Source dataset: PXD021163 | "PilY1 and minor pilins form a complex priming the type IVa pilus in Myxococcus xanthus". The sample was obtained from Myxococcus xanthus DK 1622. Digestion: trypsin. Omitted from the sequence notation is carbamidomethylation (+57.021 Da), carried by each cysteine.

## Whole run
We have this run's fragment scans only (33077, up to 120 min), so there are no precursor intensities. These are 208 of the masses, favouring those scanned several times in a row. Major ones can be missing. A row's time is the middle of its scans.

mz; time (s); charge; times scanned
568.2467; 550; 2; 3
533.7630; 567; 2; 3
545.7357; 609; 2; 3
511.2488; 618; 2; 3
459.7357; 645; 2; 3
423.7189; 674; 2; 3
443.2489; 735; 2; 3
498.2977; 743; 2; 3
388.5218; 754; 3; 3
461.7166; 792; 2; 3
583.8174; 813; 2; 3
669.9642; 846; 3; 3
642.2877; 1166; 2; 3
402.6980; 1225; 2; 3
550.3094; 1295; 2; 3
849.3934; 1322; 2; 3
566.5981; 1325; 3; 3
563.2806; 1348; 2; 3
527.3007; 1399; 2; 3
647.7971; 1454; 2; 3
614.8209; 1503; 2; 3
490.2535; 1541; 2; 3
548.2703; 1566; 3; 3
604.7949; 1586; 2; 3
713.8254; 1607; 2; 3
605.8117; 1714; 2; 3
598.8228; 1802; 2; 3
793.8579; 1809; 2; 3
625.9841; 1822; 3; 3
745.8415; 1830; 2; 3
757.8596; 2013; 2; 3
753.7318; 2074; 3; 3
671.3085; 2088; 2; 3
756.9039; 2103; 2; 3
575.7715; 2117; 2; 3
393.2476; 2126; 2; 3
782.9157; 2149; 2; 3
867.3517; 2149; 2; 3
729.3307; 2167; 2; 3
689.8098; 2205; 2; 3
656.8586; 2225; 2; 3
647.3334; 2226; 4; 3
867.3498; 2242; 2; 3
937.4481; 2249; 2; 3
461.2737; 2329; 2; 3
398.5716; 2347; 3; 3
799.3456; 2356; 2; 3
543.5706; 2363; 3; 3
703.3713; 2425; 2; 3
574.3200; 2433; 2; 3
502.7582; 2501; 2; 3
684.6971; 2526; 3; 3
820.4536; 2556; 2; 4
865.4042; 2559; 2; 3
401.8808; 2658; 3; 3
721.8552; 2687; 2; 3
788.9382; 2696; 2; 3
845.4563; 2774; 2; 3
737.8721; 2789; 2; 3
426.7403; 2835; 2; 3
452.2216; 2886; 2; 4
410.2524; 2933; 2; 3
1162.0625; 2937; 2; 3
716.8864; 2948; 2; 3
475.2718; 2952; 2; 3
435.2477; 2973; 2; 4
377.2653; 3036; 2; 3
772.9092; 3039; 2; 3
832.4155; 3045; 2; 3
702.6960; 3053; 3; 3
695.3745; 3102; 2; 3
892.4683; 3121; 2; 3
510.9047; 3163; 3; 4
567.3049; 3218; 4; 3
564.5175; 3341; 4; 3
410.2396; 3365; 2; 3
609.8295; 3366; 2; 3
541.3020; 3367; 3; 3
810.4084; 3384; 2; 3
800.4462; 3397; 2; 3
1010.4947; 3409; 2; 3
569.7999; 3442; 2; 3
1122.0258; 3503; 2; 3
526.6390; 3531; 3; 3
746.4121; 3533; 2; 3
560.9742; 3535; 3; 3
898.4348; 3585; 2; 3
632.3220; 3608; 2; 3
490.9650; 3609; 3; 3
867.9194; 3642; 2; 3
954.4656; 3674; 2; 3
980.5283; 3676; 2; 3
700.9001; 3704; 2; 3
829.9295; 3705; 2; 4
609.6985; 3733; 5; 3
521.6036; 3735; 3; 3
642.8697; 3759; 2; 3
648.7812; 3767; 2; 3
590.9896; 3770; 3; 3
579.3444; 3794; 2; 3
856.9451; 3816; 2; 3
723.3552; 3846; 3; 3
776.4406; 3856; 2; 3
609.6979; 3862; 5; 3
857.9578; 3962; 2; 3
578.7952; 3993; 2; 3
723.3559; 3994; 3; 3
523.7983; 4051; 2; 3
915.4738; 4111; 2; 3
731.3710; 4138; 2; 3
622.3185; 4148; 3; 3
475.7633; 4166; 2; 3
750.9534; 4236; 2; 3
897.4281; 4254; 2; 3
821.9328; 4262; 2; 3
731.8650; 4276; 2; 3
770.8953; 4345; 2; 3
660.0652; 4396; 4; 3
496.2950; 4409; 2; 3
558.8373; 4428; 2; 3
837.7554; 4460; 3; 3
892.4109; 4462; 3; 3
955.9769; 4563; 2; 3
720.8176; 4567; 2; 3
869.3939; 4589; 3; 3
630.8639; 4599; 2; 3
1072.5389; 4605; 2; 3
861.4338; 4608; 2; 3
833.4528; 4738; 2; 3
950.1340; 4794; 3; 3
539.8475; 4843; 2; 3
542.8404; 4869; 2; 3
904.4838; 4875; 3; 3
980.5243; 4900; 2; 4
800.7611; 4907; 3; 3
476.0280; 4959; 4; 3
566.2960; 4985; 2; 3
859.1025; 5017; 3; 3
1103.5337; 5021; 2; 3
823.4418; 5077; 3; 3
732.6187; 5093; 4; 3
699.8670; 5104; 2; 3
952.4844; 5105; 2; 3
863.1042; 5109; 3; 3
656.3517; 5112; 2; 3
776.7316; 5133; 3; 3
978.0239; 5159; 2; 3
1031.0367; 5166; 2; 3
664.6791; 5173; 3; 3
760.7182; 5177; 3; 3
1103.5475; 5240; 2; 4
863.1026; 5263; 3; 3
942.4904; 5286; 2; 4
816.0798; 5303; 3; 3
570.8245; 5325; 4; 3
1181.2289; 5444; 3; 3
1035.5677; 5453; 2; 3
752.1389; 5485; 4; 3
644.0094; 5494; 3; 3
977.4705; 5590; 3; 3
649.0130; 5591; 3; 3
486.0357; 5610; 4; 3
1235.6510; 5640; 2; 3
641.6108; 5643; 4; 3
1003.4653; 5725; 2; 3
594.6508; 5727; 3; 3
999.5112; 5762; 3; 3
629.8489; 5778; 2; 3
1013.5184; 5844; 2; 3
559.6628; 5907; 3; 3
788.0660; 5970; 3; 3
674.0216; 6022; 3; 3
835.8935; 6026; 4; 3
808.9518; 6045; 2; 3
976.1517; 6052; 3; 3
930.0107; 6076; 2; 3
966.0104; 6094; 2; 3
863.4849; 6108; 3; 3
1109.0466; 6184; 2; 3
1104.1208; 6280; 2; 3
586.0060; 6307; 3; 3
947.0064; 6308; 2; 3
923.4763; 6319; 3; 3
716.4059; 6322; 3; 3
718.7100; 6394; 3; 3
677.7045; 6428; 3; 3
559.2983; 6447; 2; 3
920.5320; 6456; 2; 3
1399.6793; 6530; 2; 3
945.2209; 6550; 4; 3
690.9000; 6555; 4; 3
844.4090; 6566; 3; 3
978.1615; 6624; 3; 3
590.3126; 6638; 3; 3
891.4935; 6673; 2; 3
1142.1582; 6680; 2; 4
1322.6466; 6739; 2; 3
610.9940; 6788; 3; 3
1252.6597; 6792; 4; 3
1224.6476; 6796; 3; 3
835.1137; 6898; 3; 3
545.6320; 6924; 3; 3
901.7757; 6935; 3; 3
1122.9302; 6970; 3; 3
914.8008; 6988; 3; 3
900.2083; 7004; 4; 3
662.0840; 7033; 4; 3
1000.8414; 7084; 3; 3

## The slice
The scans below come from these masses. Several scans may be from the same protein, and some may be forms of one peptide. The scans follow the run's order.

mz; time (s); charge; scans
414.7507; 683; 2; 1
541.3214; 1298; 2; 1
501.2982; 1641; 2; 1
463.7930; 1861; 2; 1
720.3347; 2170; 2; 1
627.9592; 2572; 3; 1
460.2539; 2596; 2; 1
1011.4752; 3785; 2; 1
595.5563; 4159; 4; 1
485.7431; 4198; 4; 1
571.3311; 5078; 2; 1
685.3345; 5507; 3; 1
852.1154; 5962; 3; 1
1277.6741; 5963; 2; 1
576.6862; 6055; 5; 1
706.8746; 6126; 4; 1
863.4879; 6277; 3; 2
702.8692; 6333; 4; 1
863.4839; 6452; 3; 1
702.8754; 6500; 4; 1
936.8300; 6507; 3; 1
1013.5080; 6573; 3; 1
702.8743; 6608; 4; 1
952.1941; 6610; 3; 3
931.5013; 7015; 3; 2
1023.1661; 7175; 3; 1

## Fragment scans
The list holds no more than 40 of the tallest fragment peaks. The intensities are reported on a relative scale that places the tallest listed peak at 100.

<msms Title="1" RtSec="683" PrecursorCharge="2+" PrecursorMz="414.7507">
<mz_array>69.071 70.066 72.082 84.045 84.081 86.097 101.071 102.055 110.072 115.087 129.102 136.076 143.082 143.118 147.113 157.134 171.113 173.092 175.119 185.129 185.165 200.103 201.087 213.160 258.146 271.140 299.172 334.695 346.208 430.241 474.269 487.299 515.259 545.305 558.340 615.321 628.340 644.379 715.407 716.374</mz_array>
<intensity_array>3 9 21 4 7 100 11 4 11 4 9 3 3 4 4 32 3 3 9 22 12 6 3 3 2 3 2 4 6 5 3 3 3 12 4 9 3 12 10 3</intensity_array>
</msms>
Sequence: IAVAQAQK
Confidence in the match: 0.99
Protein: Threonine synthase (thrC, Q1D6W7)
Labelled peaks: imm(V) (72.082), imm(Q-NH3) (84.045), imm(K-NH3) (84.081), imm(L/I) (86.097), imm(Q) (101.071), y1-H2O (129.102), int AV-CO (143.118), y1 (147.113), a2 (157.134), int AV (171.113), b2 (185.129), int AQ (200.103), y2-NH3 (258.146), int AQA (271.140), int VAQ (299.172), y3 (346.208), y4 (474.269), y5 (545.305), y6 (644.379), y7 (715.407)

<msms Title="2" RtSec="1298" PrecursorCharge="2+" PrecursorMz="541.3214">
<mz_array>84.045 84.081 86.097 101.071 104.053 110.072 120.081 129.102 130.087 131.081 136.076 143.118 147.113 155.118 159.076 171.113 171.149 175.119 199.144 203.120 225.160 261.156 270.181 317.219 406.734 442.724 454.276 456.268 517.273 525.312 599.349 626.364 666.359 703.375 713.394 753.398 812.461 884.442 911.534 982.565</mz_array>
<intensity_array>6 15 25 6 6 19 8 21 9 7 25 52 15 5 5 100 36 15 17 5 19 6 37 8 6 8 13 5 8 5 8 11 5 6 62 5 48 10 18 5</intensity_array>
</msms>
Sequence: VAVVSTAHGLK
Confidence in the match: 0.99
Protein: Threonine synthase (thrC, Q1D6W7)
Labelled peaks: imm(K-NH3) (84.081), imm(L/I) (86.097), imm(H) (110.072), y1-H2O (129.102), y1-NH3 (130.087), a2 (143.118), y1 (147.113), b2 (171.113), int VV-CO (171.149), int VV (199.144), b3 (270.181), y3 (317.219), y8^2+ (406.734), y4 (454.276), y9^2+ (456.268), y5 (525.312), y6 (626.364), y7 (713.394), y8 (812.461), y9 (911.534), y10 (982.565)

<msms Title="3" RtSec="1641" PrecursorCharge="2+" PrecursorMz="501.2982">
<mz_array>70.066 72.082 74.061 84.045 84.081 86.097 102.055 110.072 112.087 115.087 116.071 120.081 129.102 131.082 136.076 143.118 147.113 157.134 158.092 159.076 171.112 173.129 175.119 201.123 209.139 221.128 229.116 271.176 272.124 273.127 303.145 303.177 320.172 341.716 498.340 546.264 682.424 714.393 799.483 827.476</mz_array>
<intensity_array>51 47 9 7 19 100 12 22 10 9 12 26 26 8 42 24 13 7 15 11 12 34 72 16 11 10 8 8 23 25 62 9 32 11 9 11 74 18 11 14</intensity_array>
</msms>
Sequence: YRPSPLLR
Confidence in the match: 0.98
Protein: 3-hydroxybutyryl-CoA dehydrogenase (mmgB, Q1D5U1)
Labelled peaks: imm(P) (70.066), imm(L/I) (86.097), imm(R-NH3) (112.087), imm(Y) (136.076), y1-NH3 (158.092), y1 (175.119), y2-NH3 (271.176), b2-NH3 (303.145), b2 (320.172), y6^2+ (341.716), y4 (498.340), y6 (682.424), b6 (714.393), a7 (799.483), b7 (827.476)

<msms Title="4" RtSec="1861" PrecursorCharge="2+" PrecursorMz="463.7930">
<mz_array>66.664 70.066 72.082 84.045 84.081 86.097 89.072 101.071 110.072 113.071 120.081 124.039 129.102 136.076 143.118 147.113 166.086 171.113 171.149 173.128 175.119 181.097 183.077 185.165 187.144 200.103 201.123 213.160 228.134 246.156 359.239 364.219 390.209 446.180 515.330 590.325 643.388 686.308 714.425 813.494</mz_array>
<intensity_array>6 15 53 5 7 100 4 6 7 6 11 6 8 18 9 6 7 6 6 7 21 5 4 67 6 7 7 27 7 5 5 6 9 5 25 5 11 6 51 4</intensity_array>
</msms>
Sequence: LVAQGVIAR
Confidence in the match: 0.99
Protein: Threonine synthase (thrC, Q1D6W7)
Labelled peaks: imm(V) (72.082), imm(Q-NH3) (84.045), imm(L/I) (86.097), imm(Q) (101.071), int VA-CO (143.118), int VA (171.113), y1 (175.119), a2 (185.165), int AQ (200.103), b2 (213.160), y2 (246.156), y3 (359.239), y5 (515.330), y6 (643.388), y7 (714.425), y8 (813.494)

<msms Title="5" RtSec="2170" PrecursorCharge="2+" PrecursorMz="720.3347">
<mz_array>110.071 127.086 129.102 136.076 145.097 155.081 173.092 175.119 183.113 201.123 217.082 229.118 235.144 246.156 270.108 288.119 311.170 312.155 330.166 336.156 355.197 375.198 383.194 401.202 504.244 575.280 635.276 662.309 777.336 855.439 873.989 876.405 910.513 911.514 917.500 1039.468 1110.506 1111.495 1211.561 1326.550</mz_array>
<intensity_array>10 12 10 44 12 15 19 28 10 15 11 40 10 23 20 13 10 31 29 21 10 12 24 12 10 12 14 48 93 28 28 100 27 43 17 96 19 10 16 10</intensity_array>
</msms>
Sequence: LDTAYVDSAEEAR
Confidence in the match: 0.99
Protein: STAS/SEC14 domain-containing protein (MXAN_1006, Q1DDK6)
Labelled peaks: imm(Y) (136.076), int TA-CO (145.097), int TA-H2O (155.081), int TA (173.092), y1 (175.119), a2 (201.123), int DT (217.082), b2 (229.118), y2 (246.156), int DTA-H2O (270.108), int DTA (288.119), b3-H2O (312.155), b3 (330.166), int TAY (336.156), y3 (375.198), b4-H2O (383.194), b4 (401.202), y4 (504.244), y5 (575.280), y6 (662.309), y7 (777.336), y8 (876.405), y9 (1039.468), y10 (1110.506), y11 (1211.561)

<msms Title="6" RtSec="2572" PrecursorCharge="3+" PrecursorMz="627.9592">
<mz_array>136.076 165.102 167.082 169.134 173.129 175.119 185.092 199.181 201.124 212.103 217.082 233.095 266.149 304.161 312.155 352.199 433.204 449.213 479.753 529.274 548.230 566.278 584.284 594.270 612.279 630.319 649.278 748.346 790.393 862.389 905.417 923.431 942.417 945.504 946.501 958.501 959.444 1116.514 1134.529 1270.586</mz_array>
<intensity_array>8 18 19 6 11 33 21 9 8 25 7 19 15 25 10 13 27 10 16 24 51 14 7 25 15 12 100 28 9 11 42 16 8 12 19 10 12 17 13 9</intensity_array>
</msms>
Sequence: EMTLHPVDPNVTDEER
Confidence in the match: 0.99
Protein: Lipoprotein (MXAN_6537, Q1CY64)
Labelled peaks: int VT-CO (173.129), y1 (175.119), int VT (201.124), int PN (212.103), int TD (217.082), a2 (233.095), y2 (304.161), int PVD (312.155), int TLH (352.199), y3 (433.204), int HPVD (449.213), y4 (548.230), a5 (584.284), b5-H2O (594.270), b5 (612.279), y5 (649.278), y6 (748.346), b7-H2O (790.393), y7 (862.389), b8-H2O (905.417), b8 (923.431), y8-NH3 (942.417), y8 (959.444), b10-H2O (1116.514), b10 (1134.529), y11 (1270.586)

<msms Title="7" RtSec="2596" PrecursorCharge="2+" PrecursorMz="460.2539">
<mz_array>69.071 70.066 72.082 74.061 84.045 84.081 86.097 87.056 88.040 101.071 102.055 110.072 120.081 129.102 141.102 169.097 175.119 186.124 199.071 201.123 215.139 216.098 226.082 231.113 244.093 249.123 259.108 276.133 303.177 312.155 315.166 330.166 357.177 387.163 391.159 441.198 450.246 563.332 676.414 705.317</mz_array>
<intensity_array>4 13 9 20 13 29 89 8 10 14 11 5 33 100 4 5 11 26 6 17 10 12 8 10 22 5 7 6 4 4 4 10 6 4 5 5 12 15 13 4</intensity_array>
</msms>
Sequence: NELLFQR
Confidence in the match: 0.99
Protein: tRNA(His) guanylyltransferase (MXAN_5968, Q1CZS0)
Labelled peaks: imm(E-H2O) (84.045), imm(L/I) (86.097), a1 (87.056), imm(Q) (101.071), imm(E) (102.055), imm(F) (120.081), y1 (175.119), a2 (216.098), b2-H2O (226.082), b2 (244.093), y2 (303.177), b3 (357.177), y3 (450.246), y4 (563.332), y5 (676.414)

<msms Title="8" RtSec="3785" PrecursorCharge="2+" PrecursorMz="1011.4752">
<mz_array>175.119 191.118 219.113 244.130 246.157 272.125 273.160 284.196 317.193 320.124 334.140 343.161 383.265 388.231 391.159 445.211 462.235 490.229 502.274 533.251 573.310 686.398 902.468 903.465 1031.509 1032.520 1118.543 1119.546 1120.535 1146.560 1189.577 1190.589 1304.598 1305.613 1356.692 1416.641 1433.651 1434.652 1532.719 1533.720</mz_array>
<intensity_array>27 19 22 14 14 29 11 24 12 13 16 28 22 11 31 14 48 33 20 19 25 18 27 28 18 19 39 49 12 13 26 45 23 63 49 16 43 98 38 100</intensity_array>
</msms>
Sequence: AFDGVVEDASESELANAAAR
Confidence in the match: 0.99
Protein: Threonine synthase (thrC, Q1D6W7)
Labelled peaks: y1 (175.119), a2 (191.118), b2 (219.113), y2 (246.157), int DGV (272.125), y3 (317.193), int FDG (320.124), b3 (334.140), y4 (388.231), b4 (391.159), a5 (462.235), b5 (490.229), y5 (502.274), y6 (573.310), y7 (686.398), y9 (902.468), y9 iso1 (903.465), y10 (1031.509), y10 iso1 (1032.520), y11 (1118.543), y11 iso1 (1119.546), y12 (1189.577), y13 (1304.598), y14 (1433.651), y15 (1532.719)

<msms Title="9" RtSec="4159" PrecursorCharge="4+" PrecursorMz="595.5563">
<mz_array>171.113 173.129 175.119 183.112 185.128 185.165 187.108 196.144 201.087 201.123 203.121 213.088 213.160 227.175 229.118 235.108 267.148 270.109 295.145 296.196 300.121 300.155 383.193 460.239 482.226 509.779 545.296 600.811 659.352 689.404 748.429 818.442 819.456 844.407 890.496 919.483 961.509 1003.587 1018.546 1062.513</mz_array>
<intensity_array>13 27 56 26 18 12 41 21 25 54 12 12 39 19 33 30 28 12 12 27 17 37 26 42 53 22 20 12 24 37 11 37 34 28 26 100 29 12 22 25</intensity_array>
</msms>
Sequence: VTDAKDVDFAVEAVTESEGLKR
Confidence in the match: 0.90
Protein: 3-hydroxybutyryl-CoA dehydrogenase (mmgB, Q1D5U1)
Labelled peaks: int AV (171.113), a2 (173.129), y1 (175.119), b2-H2O (183.112), int EA (201.087), b2 (201.123), int VE (229.118), int AVE (300.155), y8^2+ (460.239), y9^2+ (509.779), y10^2+ (545.296), y11-H2O^2+ (600.811), y12^2+ (659.352), y6 (689.404), y7 (818.442), b8 (844.407), y8 (919.483), y9 (1018.546), b10 (1062.513)

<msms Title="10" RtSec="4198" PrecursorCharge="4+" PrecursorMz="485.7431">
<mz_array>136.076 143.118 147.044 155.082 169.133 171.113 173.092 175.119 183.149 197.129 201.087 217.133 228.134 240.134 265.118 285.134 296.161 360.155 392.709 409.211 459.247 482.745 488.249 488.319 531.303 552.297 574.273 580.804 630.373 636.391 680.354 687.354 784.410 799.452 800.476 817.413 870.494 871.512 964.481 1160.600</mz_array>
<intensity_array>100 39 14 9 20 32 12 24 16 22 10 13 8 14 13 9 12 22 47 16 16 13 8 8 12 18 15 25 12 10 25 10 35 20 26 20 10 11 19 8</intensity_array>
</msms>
Sequence: YEKPFDPVFHQFMVR
Confidence in the match: 0.90
Protein: tRNA(His) guanylyltransferase (MXAN_5968, Q1CZS0)
Labelled peaks: imm(Y) (136.076), y1 (175.119), a2 (265.118), int PFD (360.155), y6^2+ (409.211), y7^2+ (482.745), int KPFD (488.249), y4 (552.297), y9^2+ (580.804), y5 (680.354), y6 (817.413), y7 (964.481), y9 (1160.600)
Looks chimeric with: VAGLVWGLR, 2+, precursor 485.80. Ions: b2 (171.113), b3 (228.134), y4 (531.303), y5 (630.373), y7 (800.476), y8 (871.512)

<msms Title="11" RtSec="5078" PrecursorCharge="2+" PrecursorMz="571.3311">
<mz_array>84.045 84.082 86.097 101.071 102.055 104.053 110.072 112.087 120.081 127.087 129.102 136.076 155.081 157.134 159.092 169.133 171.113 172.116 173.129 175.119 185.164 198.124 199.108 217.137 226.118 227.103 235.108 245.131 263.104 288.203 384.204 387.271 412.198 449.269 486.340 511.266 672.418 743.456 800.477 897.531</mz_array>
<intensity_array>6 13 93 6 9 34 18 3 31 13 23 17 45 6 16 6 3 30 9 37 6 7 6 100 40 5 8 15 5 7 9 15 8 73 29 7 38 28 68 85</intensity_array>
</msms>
Sequence: MLPGAWVVLR
Confidence in the match: 0.99
Protein: tRNA(His) guanylyltransferase (MXAN_5968, Q1CZS0)
Labelled peaks: imm(L/I) (86.097), imm(M) (104.053), imm(R-NH3) (112.087), int PG-CO (127.087), int PG (155.081), imm(W) (159.092), y1 (175.119), a2 (217.137), int PGA (226.118), b2 (245.131), y2 (288.203), y3 (387.271), int PGAW (412.198), y8^2+ (449.269), y4 (486.340), int PGAWV (511.266), y5 (672.418), y6 (743.456), y7 (800.477), y8 (897.531)

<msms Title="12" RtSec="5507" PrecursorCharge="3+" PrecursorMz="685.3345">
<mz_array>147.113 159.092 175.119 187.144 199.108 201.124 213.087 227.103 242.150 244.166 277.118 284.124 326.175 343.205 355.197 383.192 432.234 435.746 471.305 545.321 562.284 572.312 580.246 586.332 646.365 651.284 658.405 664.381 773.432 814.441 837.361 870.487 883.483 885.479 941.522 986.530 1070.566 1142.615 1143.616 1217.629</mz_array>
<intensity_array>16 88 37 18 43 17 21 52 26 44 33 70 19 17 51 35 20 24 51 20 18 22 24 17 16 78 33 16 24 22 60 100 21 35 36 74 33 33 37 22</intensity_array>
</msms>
Sequence: HGEQQAWFEAPDILWAR
Confidence in the match: 0.99
Protein: STAS/SEC14 domain-containing protein (MXAN_1006, Q1DDK6)
Labelled peaks: imm(W) (159.092), y1 (175.119), int PD (213.087), int FE (277.118), int APD (284.124), y3 (432.234), y7^2+ (435.746), y4 (545.321), b5 (580.246), b6 (651.284), y5 (658.405), y6 (773.432), b7 (837.361), y7 (870.487), y8 (941.522), y9 (1070.566), y10 (1217.629)

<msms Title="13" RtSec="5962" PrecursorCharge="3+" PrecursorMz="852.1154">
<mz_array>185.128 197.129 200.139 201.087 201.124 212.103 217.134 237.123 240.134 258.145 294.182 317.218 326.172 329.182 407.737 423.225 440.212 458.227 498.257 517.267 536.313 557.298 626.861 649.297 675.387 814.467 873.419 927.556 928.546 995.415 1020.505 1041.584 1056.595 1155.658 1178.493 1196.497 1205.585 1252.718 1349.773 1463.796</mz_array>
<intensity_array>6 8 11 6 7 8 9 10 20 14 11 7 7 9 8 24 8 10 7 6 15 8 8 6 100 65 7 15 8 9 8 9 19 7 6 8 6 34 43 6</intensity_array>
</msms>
Sequence: GSLAEVTSQFANPPVELPATLDAVK
Confidence in the match: 0.99
Protein: Threonine synthase (thrC, Q1D6W7)
Labelled peaks: int LA (185.128), int PV (197.129), int AE (201.087), int SL (201.124), int NP (212.103), b3-H2O (240.134), b3 (258.145), int PPV (294.182), y3 (317.218), int PVE (326.172), b4 (329.182), y8^2+ (407.737), int PPVE (423.225), b5-H2O (440.212), b5 (458.227), int PATLD (498.257), b6 (557.298), y12^2+ (626.861), y13^2+ (675.387), y8 (814.467), b9 (873.419), y9 (927.556), b10 (1020.505), y10 (1056.595), y11 (1155.658), b12 (1205.585), y12 (1252.718), y13 (1349.773), y14 (1463.796)

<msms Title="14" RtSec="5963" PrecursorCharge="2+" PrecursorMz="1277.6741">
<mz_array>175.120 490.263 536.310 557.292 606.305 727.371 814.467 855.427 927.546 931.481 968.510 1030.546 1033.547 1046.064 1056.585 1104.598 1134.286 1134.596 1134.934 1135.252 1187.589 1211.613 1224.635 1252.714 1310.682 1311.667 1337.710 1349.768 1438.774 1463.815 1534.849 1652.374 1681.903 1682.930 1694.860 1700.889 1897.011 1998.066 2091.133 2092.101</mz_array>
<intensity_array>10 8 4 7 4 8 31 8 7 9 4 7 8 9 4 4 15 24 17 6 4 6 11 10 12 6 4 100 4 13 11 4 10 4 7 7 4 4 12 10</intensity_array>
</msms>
Same neutral mass as scan 13, in a different charge state and at about the same time. Shared peaks include that scan's b6, y8, y9, y10, y12, y13 and y14.
Sequence: GSLAEVTSQFANPPVELPATLDAVK
Confidence in the match: 0.90
Protein: Threonine synthase (thrC, Q1D6W7)
Labelled peaks: int PPVEL (536.310), b6 (557.292), b8-H2O (727.371), y8 (814.467), b9-H2O (855.427), y9 (927.546), y10 (1056.585), y12 (1252.714), y13 (1349.768), y14 (1463.815), y15 (1534.849), y16 (1681.903), y18 (1897.011), y19 (1998.066)

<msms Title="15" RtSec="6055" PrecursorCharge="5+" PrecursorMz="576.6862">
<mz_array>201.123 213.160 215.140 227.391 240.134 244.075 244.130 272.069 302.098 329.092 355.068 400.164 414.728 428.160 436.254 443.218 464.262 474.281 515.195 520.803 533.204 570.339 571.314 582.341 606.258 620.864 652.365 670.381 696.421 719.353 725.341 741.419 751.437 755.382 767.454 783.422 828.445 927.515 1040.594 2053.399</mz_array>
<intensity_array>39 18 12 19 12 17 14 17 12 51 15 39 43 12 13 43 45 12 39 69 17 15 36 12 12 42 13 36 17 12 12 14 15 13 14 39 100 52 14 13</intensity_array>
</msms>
Sequence: ECGVSPTGSFKDWGMTVLVSAVKHMR
Confidence in the match: 0.90
Protein: Threonine synthase (thrC, Q1D6W7)
Labelled peaks: int TV (201.123), int VL (213.160), int KD (244.130), b2-H2O (272.069), b3-H2O (329.092), y7^2+ (414.728), b4-H2O (428.160), y3 (443.218), y8^2+ (464.262), b5-H2O (515.195), y9^2+ (520.803), b5 (533.204), y10^2+ (570.339), y4 (571.314), y11^2+ (620.864), y5 (670.381), y6 (741.419), y7 (828.445), y8 (927.515), y9 (1040.594)

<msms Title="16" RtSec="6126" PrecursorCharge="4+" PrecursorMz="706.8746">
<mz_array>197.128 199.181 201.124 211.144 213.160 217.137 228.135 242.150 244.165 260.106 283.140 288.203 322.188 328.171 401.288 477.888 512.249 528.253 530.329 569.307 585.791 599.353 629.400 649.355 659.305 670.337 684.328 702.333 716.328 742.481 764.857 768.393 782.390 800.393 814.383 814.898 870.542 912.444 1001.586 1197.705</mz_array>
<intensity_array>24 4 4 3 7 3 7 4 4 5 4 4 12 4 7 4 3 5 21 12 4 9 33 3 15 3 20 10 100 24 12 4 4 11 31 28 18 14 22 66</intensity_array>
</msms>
Sequence: RPESVIGM[Oxidation]HFM[Oxidation]NPVPVMQLVEIIR
Confidence in the match: 0.70
Next best: RPESVIGM[Oxidation]HFM[Oxidation]NPVPVMQLVELIR - 0.30
The I/L forms fit the peaks equally well.
Protein: 3-hydroxybutyryl-CoA dehydrogenase (mmgB, Q1D5U1)
Labelled peaks for the leading candidate: int PV (197.128), int VI (213.160), int QL (242.150), int MQ (260.106), y2 (288.203), int PVM (328.171), y3 (401.288), b12^3+ (477.888), b9^2+ (512.249), y4 (530.329), b5 (569.307), b10^2+ (585.791), y10^2+ (599.353), y5 (629.400), b11^2+ (659.305), b12^2+ (716.328), y6 (742.481), b13^2+ (764.857), b14^2+ (814.383), y7 (870.542), b16^2+ (912.444), y8 (1001.586), y10 (1197.705)

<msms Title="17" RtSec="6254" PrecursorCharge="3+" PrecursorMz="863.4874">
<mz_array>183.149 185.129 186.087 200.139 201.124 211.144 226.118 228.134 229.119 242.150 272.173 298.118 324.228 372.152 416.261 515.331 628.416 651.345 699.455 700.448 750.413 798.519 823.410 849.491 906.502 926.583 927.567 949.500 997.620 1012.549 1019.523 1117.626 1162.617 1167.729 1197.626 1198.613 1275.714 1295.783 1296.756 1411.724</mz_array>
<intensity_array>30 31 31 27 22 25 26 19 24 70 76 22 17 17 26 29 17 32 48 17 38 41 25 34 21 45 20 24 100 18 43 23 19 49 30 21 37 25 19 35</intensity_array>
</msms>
Sequence: ATEHIVVVGAGQMGAGIAQVALVAGLR
Confidence in the match: 0.99
Protein: 3-hydroxybutyryl-CoA dehydrogenase (mmgB, Q1D5U1)
Labelled peaks: int IA (185.129), int GQ (186.087), int QV-CO (200.139), int QV (228.134), int AGI (242.150), y4 (416.261), y5 (515.331), y6 (628.416), b6 (651.345), y7 (699.455), b7 (750.413), y8 (798.519), b18-NH3^2+ (823.410), b8 (849.491), b9 (906.502), y9 (926.583), y10 (997.620), b12 (1162.617), y12 (1167.729), y14 (1295.783)

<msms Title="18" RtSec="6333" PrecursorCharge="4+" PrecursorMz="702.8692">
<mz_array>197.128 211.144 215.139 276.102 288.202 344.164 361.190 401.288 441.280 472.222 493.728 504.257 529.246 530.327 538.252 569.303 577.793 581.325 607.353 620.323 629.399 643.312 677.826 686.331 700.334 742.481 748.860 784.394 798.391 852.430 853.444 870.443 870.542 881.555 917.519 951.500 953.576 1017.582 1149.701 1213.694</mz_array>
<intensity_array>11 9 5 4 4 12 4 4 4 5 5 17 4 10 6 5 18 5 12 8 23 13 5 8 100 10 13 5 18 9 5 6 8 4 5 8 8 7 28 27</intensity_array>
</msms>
Sequence: RPESVIGMHFMNPVPVM[Oxidation]QLVEIIR
Confidence in the match: 0.65
Next best: RPESVIGMHFMNPVPVM[Oxidation]QLVELIR - 0.25
The I/L forms fit the peaks equally well.
Protein: 3-hydroxybutyryl-CoA dehydrogenase (mmgB, Q1D5U1)
Labelled peaks for the leading candidate: int PV (197.128), int M[Oxidation]Q (276.102), y2 (288.202), int PVM[Oxidation] (344.164), y3 (401.288), int PVM[Oxidation]Q (472.222), b9^2+ (504.257), y4 (530.327), b5 (569.303), b10^2+ (577.793), y10^2+ (607.353), y5 (629.399), b11^2+ (643.312), b12^2+ (700.334), y6 (742.481), b13^2+ (748.860), b14^2+ (798.391), y22^3+ (852.430), b8 (870.443), y7 (870.542), y8-CH4SO (953.576), y8 (1017.582), y10-CH4SO (1149.701), y10 (1213.694)

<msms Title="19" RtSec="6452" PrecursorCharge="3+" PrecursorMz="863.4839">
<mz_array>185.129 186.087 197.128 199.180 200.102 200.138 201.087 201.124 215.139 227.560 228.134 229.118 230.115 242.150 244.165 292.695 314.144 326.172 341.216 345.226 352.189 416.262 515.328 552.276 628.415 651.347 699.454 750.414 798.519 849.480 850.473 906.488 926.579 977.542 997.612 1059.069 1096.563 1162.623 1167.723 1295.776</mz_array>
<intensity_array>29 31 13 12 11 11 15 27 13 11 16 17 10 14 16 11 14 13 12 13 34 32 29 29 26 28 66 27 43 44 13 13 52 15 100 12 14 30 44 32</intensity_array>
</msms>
Same precursor as scan 17, but 3 min later. Shared peaks include scan 17's y5, y6, y7, y8, y9, y10, y12 and y14.
Sequence: ATEHIVVVGAGQMGAGIAQVALVAGLR
Confidence in the match: 0.99
Protein: 3-hydroxybutyryl-CoA dehydrogenase (mmgB, Q1D5U1)
Labelled peaks: int IA (185.129), int GQ (186.087), int AQ (200.102), int QV-CO (200.138), int QV (228.134), int AGI (242.150), int GAGQ (314.144), b6^2+ (326.172), int LVAG (341.216), y3 (345.226), y4 (416.262), y5 (515.328), b5 (552.276), y6 (628.415), b6 (651.347), y7 (699.454), b7 (750.414), y8 (798.519), b8 (849.480), y9 (926.579), b10 (977.542), y10 (997.612), b12 (1162.623), y12 (1167.723), y14 (1295.776)

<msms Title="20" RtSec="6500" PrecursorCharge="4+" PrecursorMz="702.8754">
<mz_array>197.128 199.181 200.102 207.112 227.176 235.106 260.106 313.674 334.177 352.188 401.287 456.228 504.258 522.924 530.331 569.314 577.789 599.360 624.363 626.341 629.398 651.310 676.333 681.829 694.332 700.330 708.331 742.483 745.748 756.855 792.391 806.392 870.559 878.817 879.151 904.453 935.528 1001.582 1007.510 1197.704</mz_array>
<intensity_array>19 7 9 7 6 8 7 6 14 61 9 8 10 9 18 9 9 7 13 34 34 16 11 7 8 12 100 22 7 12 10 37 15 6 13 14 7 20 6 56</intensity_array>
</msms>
Sequence: RPESVIGMHFM[Oxidation]NPVPVMQLVEIIR
Confidence in the match: 0.70
Next best: RPESVIGMHFM[Oxidation]NPVPVMQLVELIR - 0.30
The I/L forms fit the peaks equally well.
Protein: 3-hydroxybutyryl-CoA dehydrogenase (mmgB, Q1D5U1)
Labelled peaks for the leading candidate: int PV (197.128), int II-CO (199.181), int II (227.176), int MQ (260.106), y3 (401.287), int PVMQ (456.228), b9^2+ (504.258), y4 (530.331), int PVMQL (569.314), b10^2+ (577.789), y10^2+ (599.360), y5 (629.398), b11^2+ (651.310), b12^2+ (708.331), y6 (742.483), b13^2+ (756.855), b14^2+ (806.392), b16^2+ (904.453), y8 (1001.582), b9 (1007.510), y10 (1197.704)

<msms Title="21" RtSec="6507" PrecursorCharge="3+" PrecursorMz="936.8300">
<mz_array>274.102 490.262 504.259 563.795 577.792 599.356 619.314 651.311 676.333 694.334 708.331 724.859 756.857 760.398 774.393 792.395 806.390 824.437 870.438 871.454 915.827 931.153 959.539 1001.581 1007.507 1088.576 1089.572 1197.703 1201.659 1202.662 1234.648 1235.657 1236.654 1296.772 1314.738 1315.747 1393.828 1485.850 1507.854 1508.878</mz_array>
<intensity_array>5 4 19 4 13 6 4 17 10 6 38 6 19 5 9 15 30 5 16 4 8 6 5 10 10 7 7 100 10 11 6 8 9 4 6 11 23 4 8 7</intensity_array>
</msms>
Sequence: RPESVIGMHFM[Oxidation]NPVPVMQLVEIIR
Confidence in the match: 0.65
Next best: RPESVIGMHFM[Oxidation]NPVPVMQLVELIR - 0.25
The I/L forms fit the peaks equally well.
Protein: 3-hydroxybutyryl-CoA dehydrogenase (mmgB, Q1D5U1)
Labelled peaks for the leading candidate: b9^2+ (504.259), b10^2+ (577.792), y10^2+ (599.356), b11^2+ (651.311), b12^2+ (708.331), b13^2+ (756.857), b14^2+ (806.390), prec-NH3^3+ (931.153), y8 (1001.581), b9 (1007.507), y10 (1197.703), y11 (1296.772), y12 (1393.828), y13 (1507.854)

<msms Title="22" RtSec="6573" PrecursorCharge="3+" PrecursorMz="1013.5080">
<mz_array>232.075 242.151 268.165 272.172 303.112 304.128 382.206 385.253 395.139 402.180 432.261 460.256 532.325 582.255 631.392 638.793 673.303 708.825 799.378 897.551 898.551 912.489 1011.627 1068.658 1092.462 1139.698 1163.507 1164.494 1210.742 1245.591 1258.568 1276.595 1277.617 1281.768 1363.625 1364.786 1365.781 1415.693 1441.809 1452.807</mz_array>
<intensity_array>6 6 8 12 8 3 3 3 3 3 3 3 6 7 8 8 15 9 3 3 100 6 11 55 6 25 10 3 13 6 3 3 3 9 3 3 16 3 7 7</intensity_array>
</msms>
Sequence: AVACASTGDTSAALSAYCAAAGIPAVVFLPR
Confidence in the match: 0.99
Protein: Threonine synthase (thrC, Q1D6W7)
Labelled peaks: int AC (232.075), b3 (242.151), int GIP (268.165), y2 (272.172), int ACA (303.112), y3 (385.253), int AYC (395.139), b4 (402.180), y4 (532.325), y5 (631.392), y8 (898.551), y9 (1011.627), y10 (1068.658), b12 (1092.462), y11 (1139.698), b13 (1163.507), y12 (1210.742), b14-H2O (1258.568), b14 (1276.595), y13 (1281.768), b15 (1363.625), y14 (1441.809)

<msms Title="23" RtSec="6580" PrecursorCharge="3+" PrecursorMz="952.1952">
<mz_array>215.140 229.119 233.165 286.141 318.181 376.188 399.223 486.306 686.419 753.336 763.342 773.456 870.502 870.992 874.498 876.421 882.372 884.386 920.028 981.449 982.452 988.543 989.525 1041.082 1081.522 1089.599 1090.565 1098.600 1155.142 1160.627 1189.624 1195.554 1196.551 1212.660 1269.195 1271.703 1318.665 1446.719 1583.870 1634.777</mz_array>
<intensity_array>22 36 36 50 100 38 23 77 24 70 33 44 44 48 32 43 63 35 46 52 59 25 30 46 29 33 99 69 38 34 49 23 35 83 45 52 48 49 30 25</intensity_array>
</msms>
Sequence: GIFLDLDEIVRPGGVLATNTSSIPITR
Confidence in the match: 0.99
Protein: 3-hydroxybutyryl-CoA dehydrogenase (mmgB, Q1D5U1)
Labelled peaks: int IT (215.140), int LD (229.119), b3 (318.181), int FLD (376.188), y4 (486.306), y6 (686.419), y7 (773.456), y17^2+ (870.502), y8 (874.498), y18^2+ (920.028), y9 (988.543), y20^2+ (1041.082), y10 (1089.599), y21^2+ (1098.600), y22^2+ (1155.142), y11 (1160.627), y23^2+ (1212.660), y24^2+ (1269.195), b11 (1271.703), y16 (1583.870)

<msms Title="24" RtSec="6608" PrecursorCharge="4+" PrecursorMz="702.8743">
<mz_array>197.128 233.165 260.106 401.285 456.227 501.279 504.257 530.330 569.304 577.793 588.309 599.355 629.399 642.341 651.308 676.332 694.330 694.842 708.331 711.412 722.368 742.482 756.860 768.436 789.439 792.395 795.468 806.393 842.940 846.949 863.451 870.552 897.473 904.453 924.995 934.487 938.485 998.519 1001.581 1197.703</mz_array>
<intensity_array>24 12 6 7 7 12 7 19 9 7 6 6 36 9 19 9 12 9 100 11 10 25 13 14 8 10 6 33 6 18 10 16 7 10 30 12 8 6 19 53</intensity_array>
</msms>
Sequence: RPESVIGMHFM[Oxidation]NPVPVMQLVEIIR
Confidence in the match: 0.70
Next best: RPESVIGMHFM[Oxidation]NPVPVMQLVELIR - 0.30
The I/L forms fit the peaks equally well.
Protein: 3-hydroxybutyryl-CoA dehydrogenase (mmgB, Q1D5U1)
Labelled peaks for the leading candidate: int PV (197.128), int MQ (260.106), y3 (401.285), int PVMQ (456.227), b9^2+ (504.257), y4 (530.330), b5 (569.304), b10^2+ (577.793), y10^2+ (599.355), y5 (629.399), b11^2+ (651.308), b12^2+ (708.331), y6 (742.482), b13^2+ (756.860), b14^2+ (806.393), b16^2+ (904.453), y8 (1001.581), y10 (1197.703)

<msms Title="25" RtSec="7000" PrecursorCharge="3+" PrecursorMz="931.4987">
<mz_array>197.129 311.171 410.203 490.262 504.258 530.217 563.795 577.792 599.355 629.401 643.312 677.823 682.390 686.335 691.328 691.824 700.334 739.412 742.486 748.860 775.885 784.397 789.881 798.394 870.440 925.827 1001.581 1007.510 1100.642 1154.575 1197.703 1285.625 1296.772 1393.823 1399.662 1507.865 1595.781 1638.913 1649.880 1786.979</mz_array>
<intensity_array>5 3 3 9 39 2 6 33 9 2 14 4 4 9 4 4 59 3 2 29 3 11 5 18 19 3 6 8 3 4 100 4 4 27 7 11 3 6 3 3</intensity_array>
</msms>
Sequence: RPESVIGMHFMNPVPVMQLVEIIR
Confidence in the match: 0.70
Next best: RPESVIGMHFMNPVPVMQLVELIR - 0.30
The I/L forms fit the peaks equally well.
Protein: 3-hydroxybutyryl-CoA dehydrogenase (mmgB, Q1D5U1)
Labelled peaks for the leading candidate: int PV (197.129), int NPV (311.171), b9^2+ (504.258), int HFMN (530.217), b10^2+ (577.792), y10^2+ (599.355), y5 (629.401), b11^2+ (643.312), b6 (682.390), b12-H2O^2+ (691.328), b12-NH3^2+ (691.824), b12^2+ (700.334), b7 (739.412), y6 (742.486), b13^2+ (748.860), b14-NH3^2+ (789.881), b14^2+ (798.394), prec-NH3^3+ (925.827), y8 (1001.581), b9 (1007.510), y9 (1100.642), b10 (1154.575), y10 (1197.703), b11 (1285.625), y11 (1296.772), y12 (1393.823), b12 (1399.662), y13 (1507.865), b14 (1595.781), y14 (1638.913)

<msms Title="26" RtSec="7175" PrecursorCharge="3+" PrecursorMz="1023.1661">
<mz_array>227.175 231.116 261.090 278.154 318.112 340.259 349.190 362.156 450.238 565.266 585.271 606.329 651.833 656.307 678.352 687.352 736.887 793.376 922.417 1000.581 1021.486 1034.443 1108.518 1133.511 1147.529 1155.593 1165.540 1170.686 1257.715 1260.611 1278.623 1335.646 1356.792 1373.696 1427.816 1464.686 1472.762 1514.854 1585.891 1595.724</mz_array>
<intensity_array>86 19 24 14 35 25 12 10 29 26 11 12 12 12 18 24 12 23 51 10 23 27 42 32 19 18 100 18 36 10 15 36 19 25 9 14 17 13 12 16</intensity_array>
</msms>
Sequence: ILIPMLNEACFAVMEGLGSVEDIDTAMK
Confidence in the match: 0.99
Protein: 3-hydroxybutyryl-CoA dehydrogenase (mmgB, Q1D5U1)
Labelled peaks: b2 (227.175), int VM (231.116), int ME (261.090), y2 (278.154), int MEG (318.112), b3 (340.259), y3 (349.190), y4 (450.238), y5 (565.266), int PMLNE (585.271), int PMLNEA (656.307), y6 (678.352), y7 (793.376), y8 (922.417), y9 (1021.486), y10 (1108.518), y11-H2O (1147.529), b10 (1155.593), y11 (1165.540), y12-H2O (1260.611), y12 (1278.623), y13 (1335.646), b12 (1373.696), y14 (1464.686), b13 (1472.762), y15 (1595.724)

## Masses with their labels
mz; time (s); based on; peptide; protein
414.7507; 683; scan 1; IAVAQAQK; thrC
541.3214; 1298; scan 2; VAVVSTAHGLK; thrC
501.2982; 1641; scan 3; YRPSPLLR; mmgB
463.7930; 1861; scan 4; LVAQGVIAR; thrC
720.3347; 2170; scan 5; LDTAYVDSAEEAR; STAS/SEC14 domain-containing protein (Q1DDK6)
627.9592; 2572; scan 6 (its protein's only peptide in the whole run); EMTLHPVDPNVTDEER; Lipoprotein (Q1CY64) (rests on one peptide)
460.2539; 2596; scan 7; NELLFQR; tRNA(His) guanylyltransferase (Q1CZS0)
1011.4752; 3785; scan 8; AFDGVVEDASESELANAAAR; thrC
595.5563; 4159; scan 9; VTDAKDVDFAVEAVTESEGLKR; mmgB
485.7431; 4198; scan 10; YEKPFDPVFHQFMVR; tRNA(His) guanylyltransferase (Q1CZS0)
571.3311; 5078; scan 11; MLPGAWVVLR; tRNA(His) guanylyltransferase (Q1CZS0)
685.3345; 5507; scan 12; HGEQQAWFEAPDILWAR; STAS/SEC14 domain-containing protein (Q1DDK6)
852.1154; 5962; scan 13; GSLAEVTSQFANPPVELPATLDAVK; thrC
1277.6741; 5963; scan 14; GSLAEVTSQFANPPVELPATLDAVK; thrC
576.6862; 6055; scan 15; ECGVSPTGSFKDWGMTVLVSAVKHMR; thrC
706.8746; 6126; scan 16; RPESVIGM[Oxidation]HFM[Oxidation]NPVPVMQLVEIIR (I or L uncertain); mmgB
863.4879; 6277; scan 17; ATEHIVVVGAGQMGAGIAQVALVAGLR; mmgB
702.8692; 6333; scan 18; RPESVIGMHFMNPVPVM[Oxidation]QLVEIIR (I or L uncertain); mmgB
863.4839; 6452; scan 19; ATEHIVVVGAGQMGAGIAQVALVAGLR; mmgB
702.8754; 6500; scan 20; RPESVIGMHFM[Oxidation]NPVPVMQLVEIIR (I or L uncertain); mmgB
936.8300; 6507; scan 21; RPESVIGMHFM[Oxidation]NPVPVMQLVEIIR (I or L uncertain); mmgB
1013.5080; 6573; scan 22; AVACASTGDTSAALSAYCAAAGIPAVVFLPR; thrC
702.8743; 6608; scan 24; RPESVIGMHFM[Oxidation]NPVPVMQLVEIIR (I or L uncertain); mmgB
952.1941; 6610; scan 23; GIFLDLDEIVRPGGVLATNTSSIPITR; mmgB
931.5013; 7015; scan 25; RPESVIGMHFMNPVPVMQLVEIIR (I or L uncertain); mmgB
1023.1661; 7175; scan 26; ILIPMLNEACFAVMEGLGSVEDIDTAMK; mmgB

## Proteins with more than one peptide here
- Scans 1, 2, 4, 8, 13, 14, 15 and 22: 7 peptides of Threonine synthase (thrC, Q1D6W7). These scans cover residues 120-145, 153-183, 289-296, 341-360, 382-390, 394-404 and 415-439 of its 446 residues.
- Scans 3, 9, 16, 17, 18, 19, 20, 21, 23, 24, 25 and 26: 6 peptides of 3-hydroxybutyryl-CoA dehydrogenase (mmgB, Q1D5U1). These scans cover residues 2-28, 77-125, 132-155, 192-219 and 256-263 of its 282 residues.
- Scans 5 and 12: 2 peptides of STAS/SEC14 domain-containing protein (MXAN_1006, Q1DDK6). These scans cover residues 9-25 and 110-122 of its 136 residues.
- Scans 7, 10 and 11: 3 peptides of tRNA(His) guanylyltransferase (MXAN_5968, Q1CZS0). These scans cover residues 33-42, 56-70 and 191-197 of its 267 residues.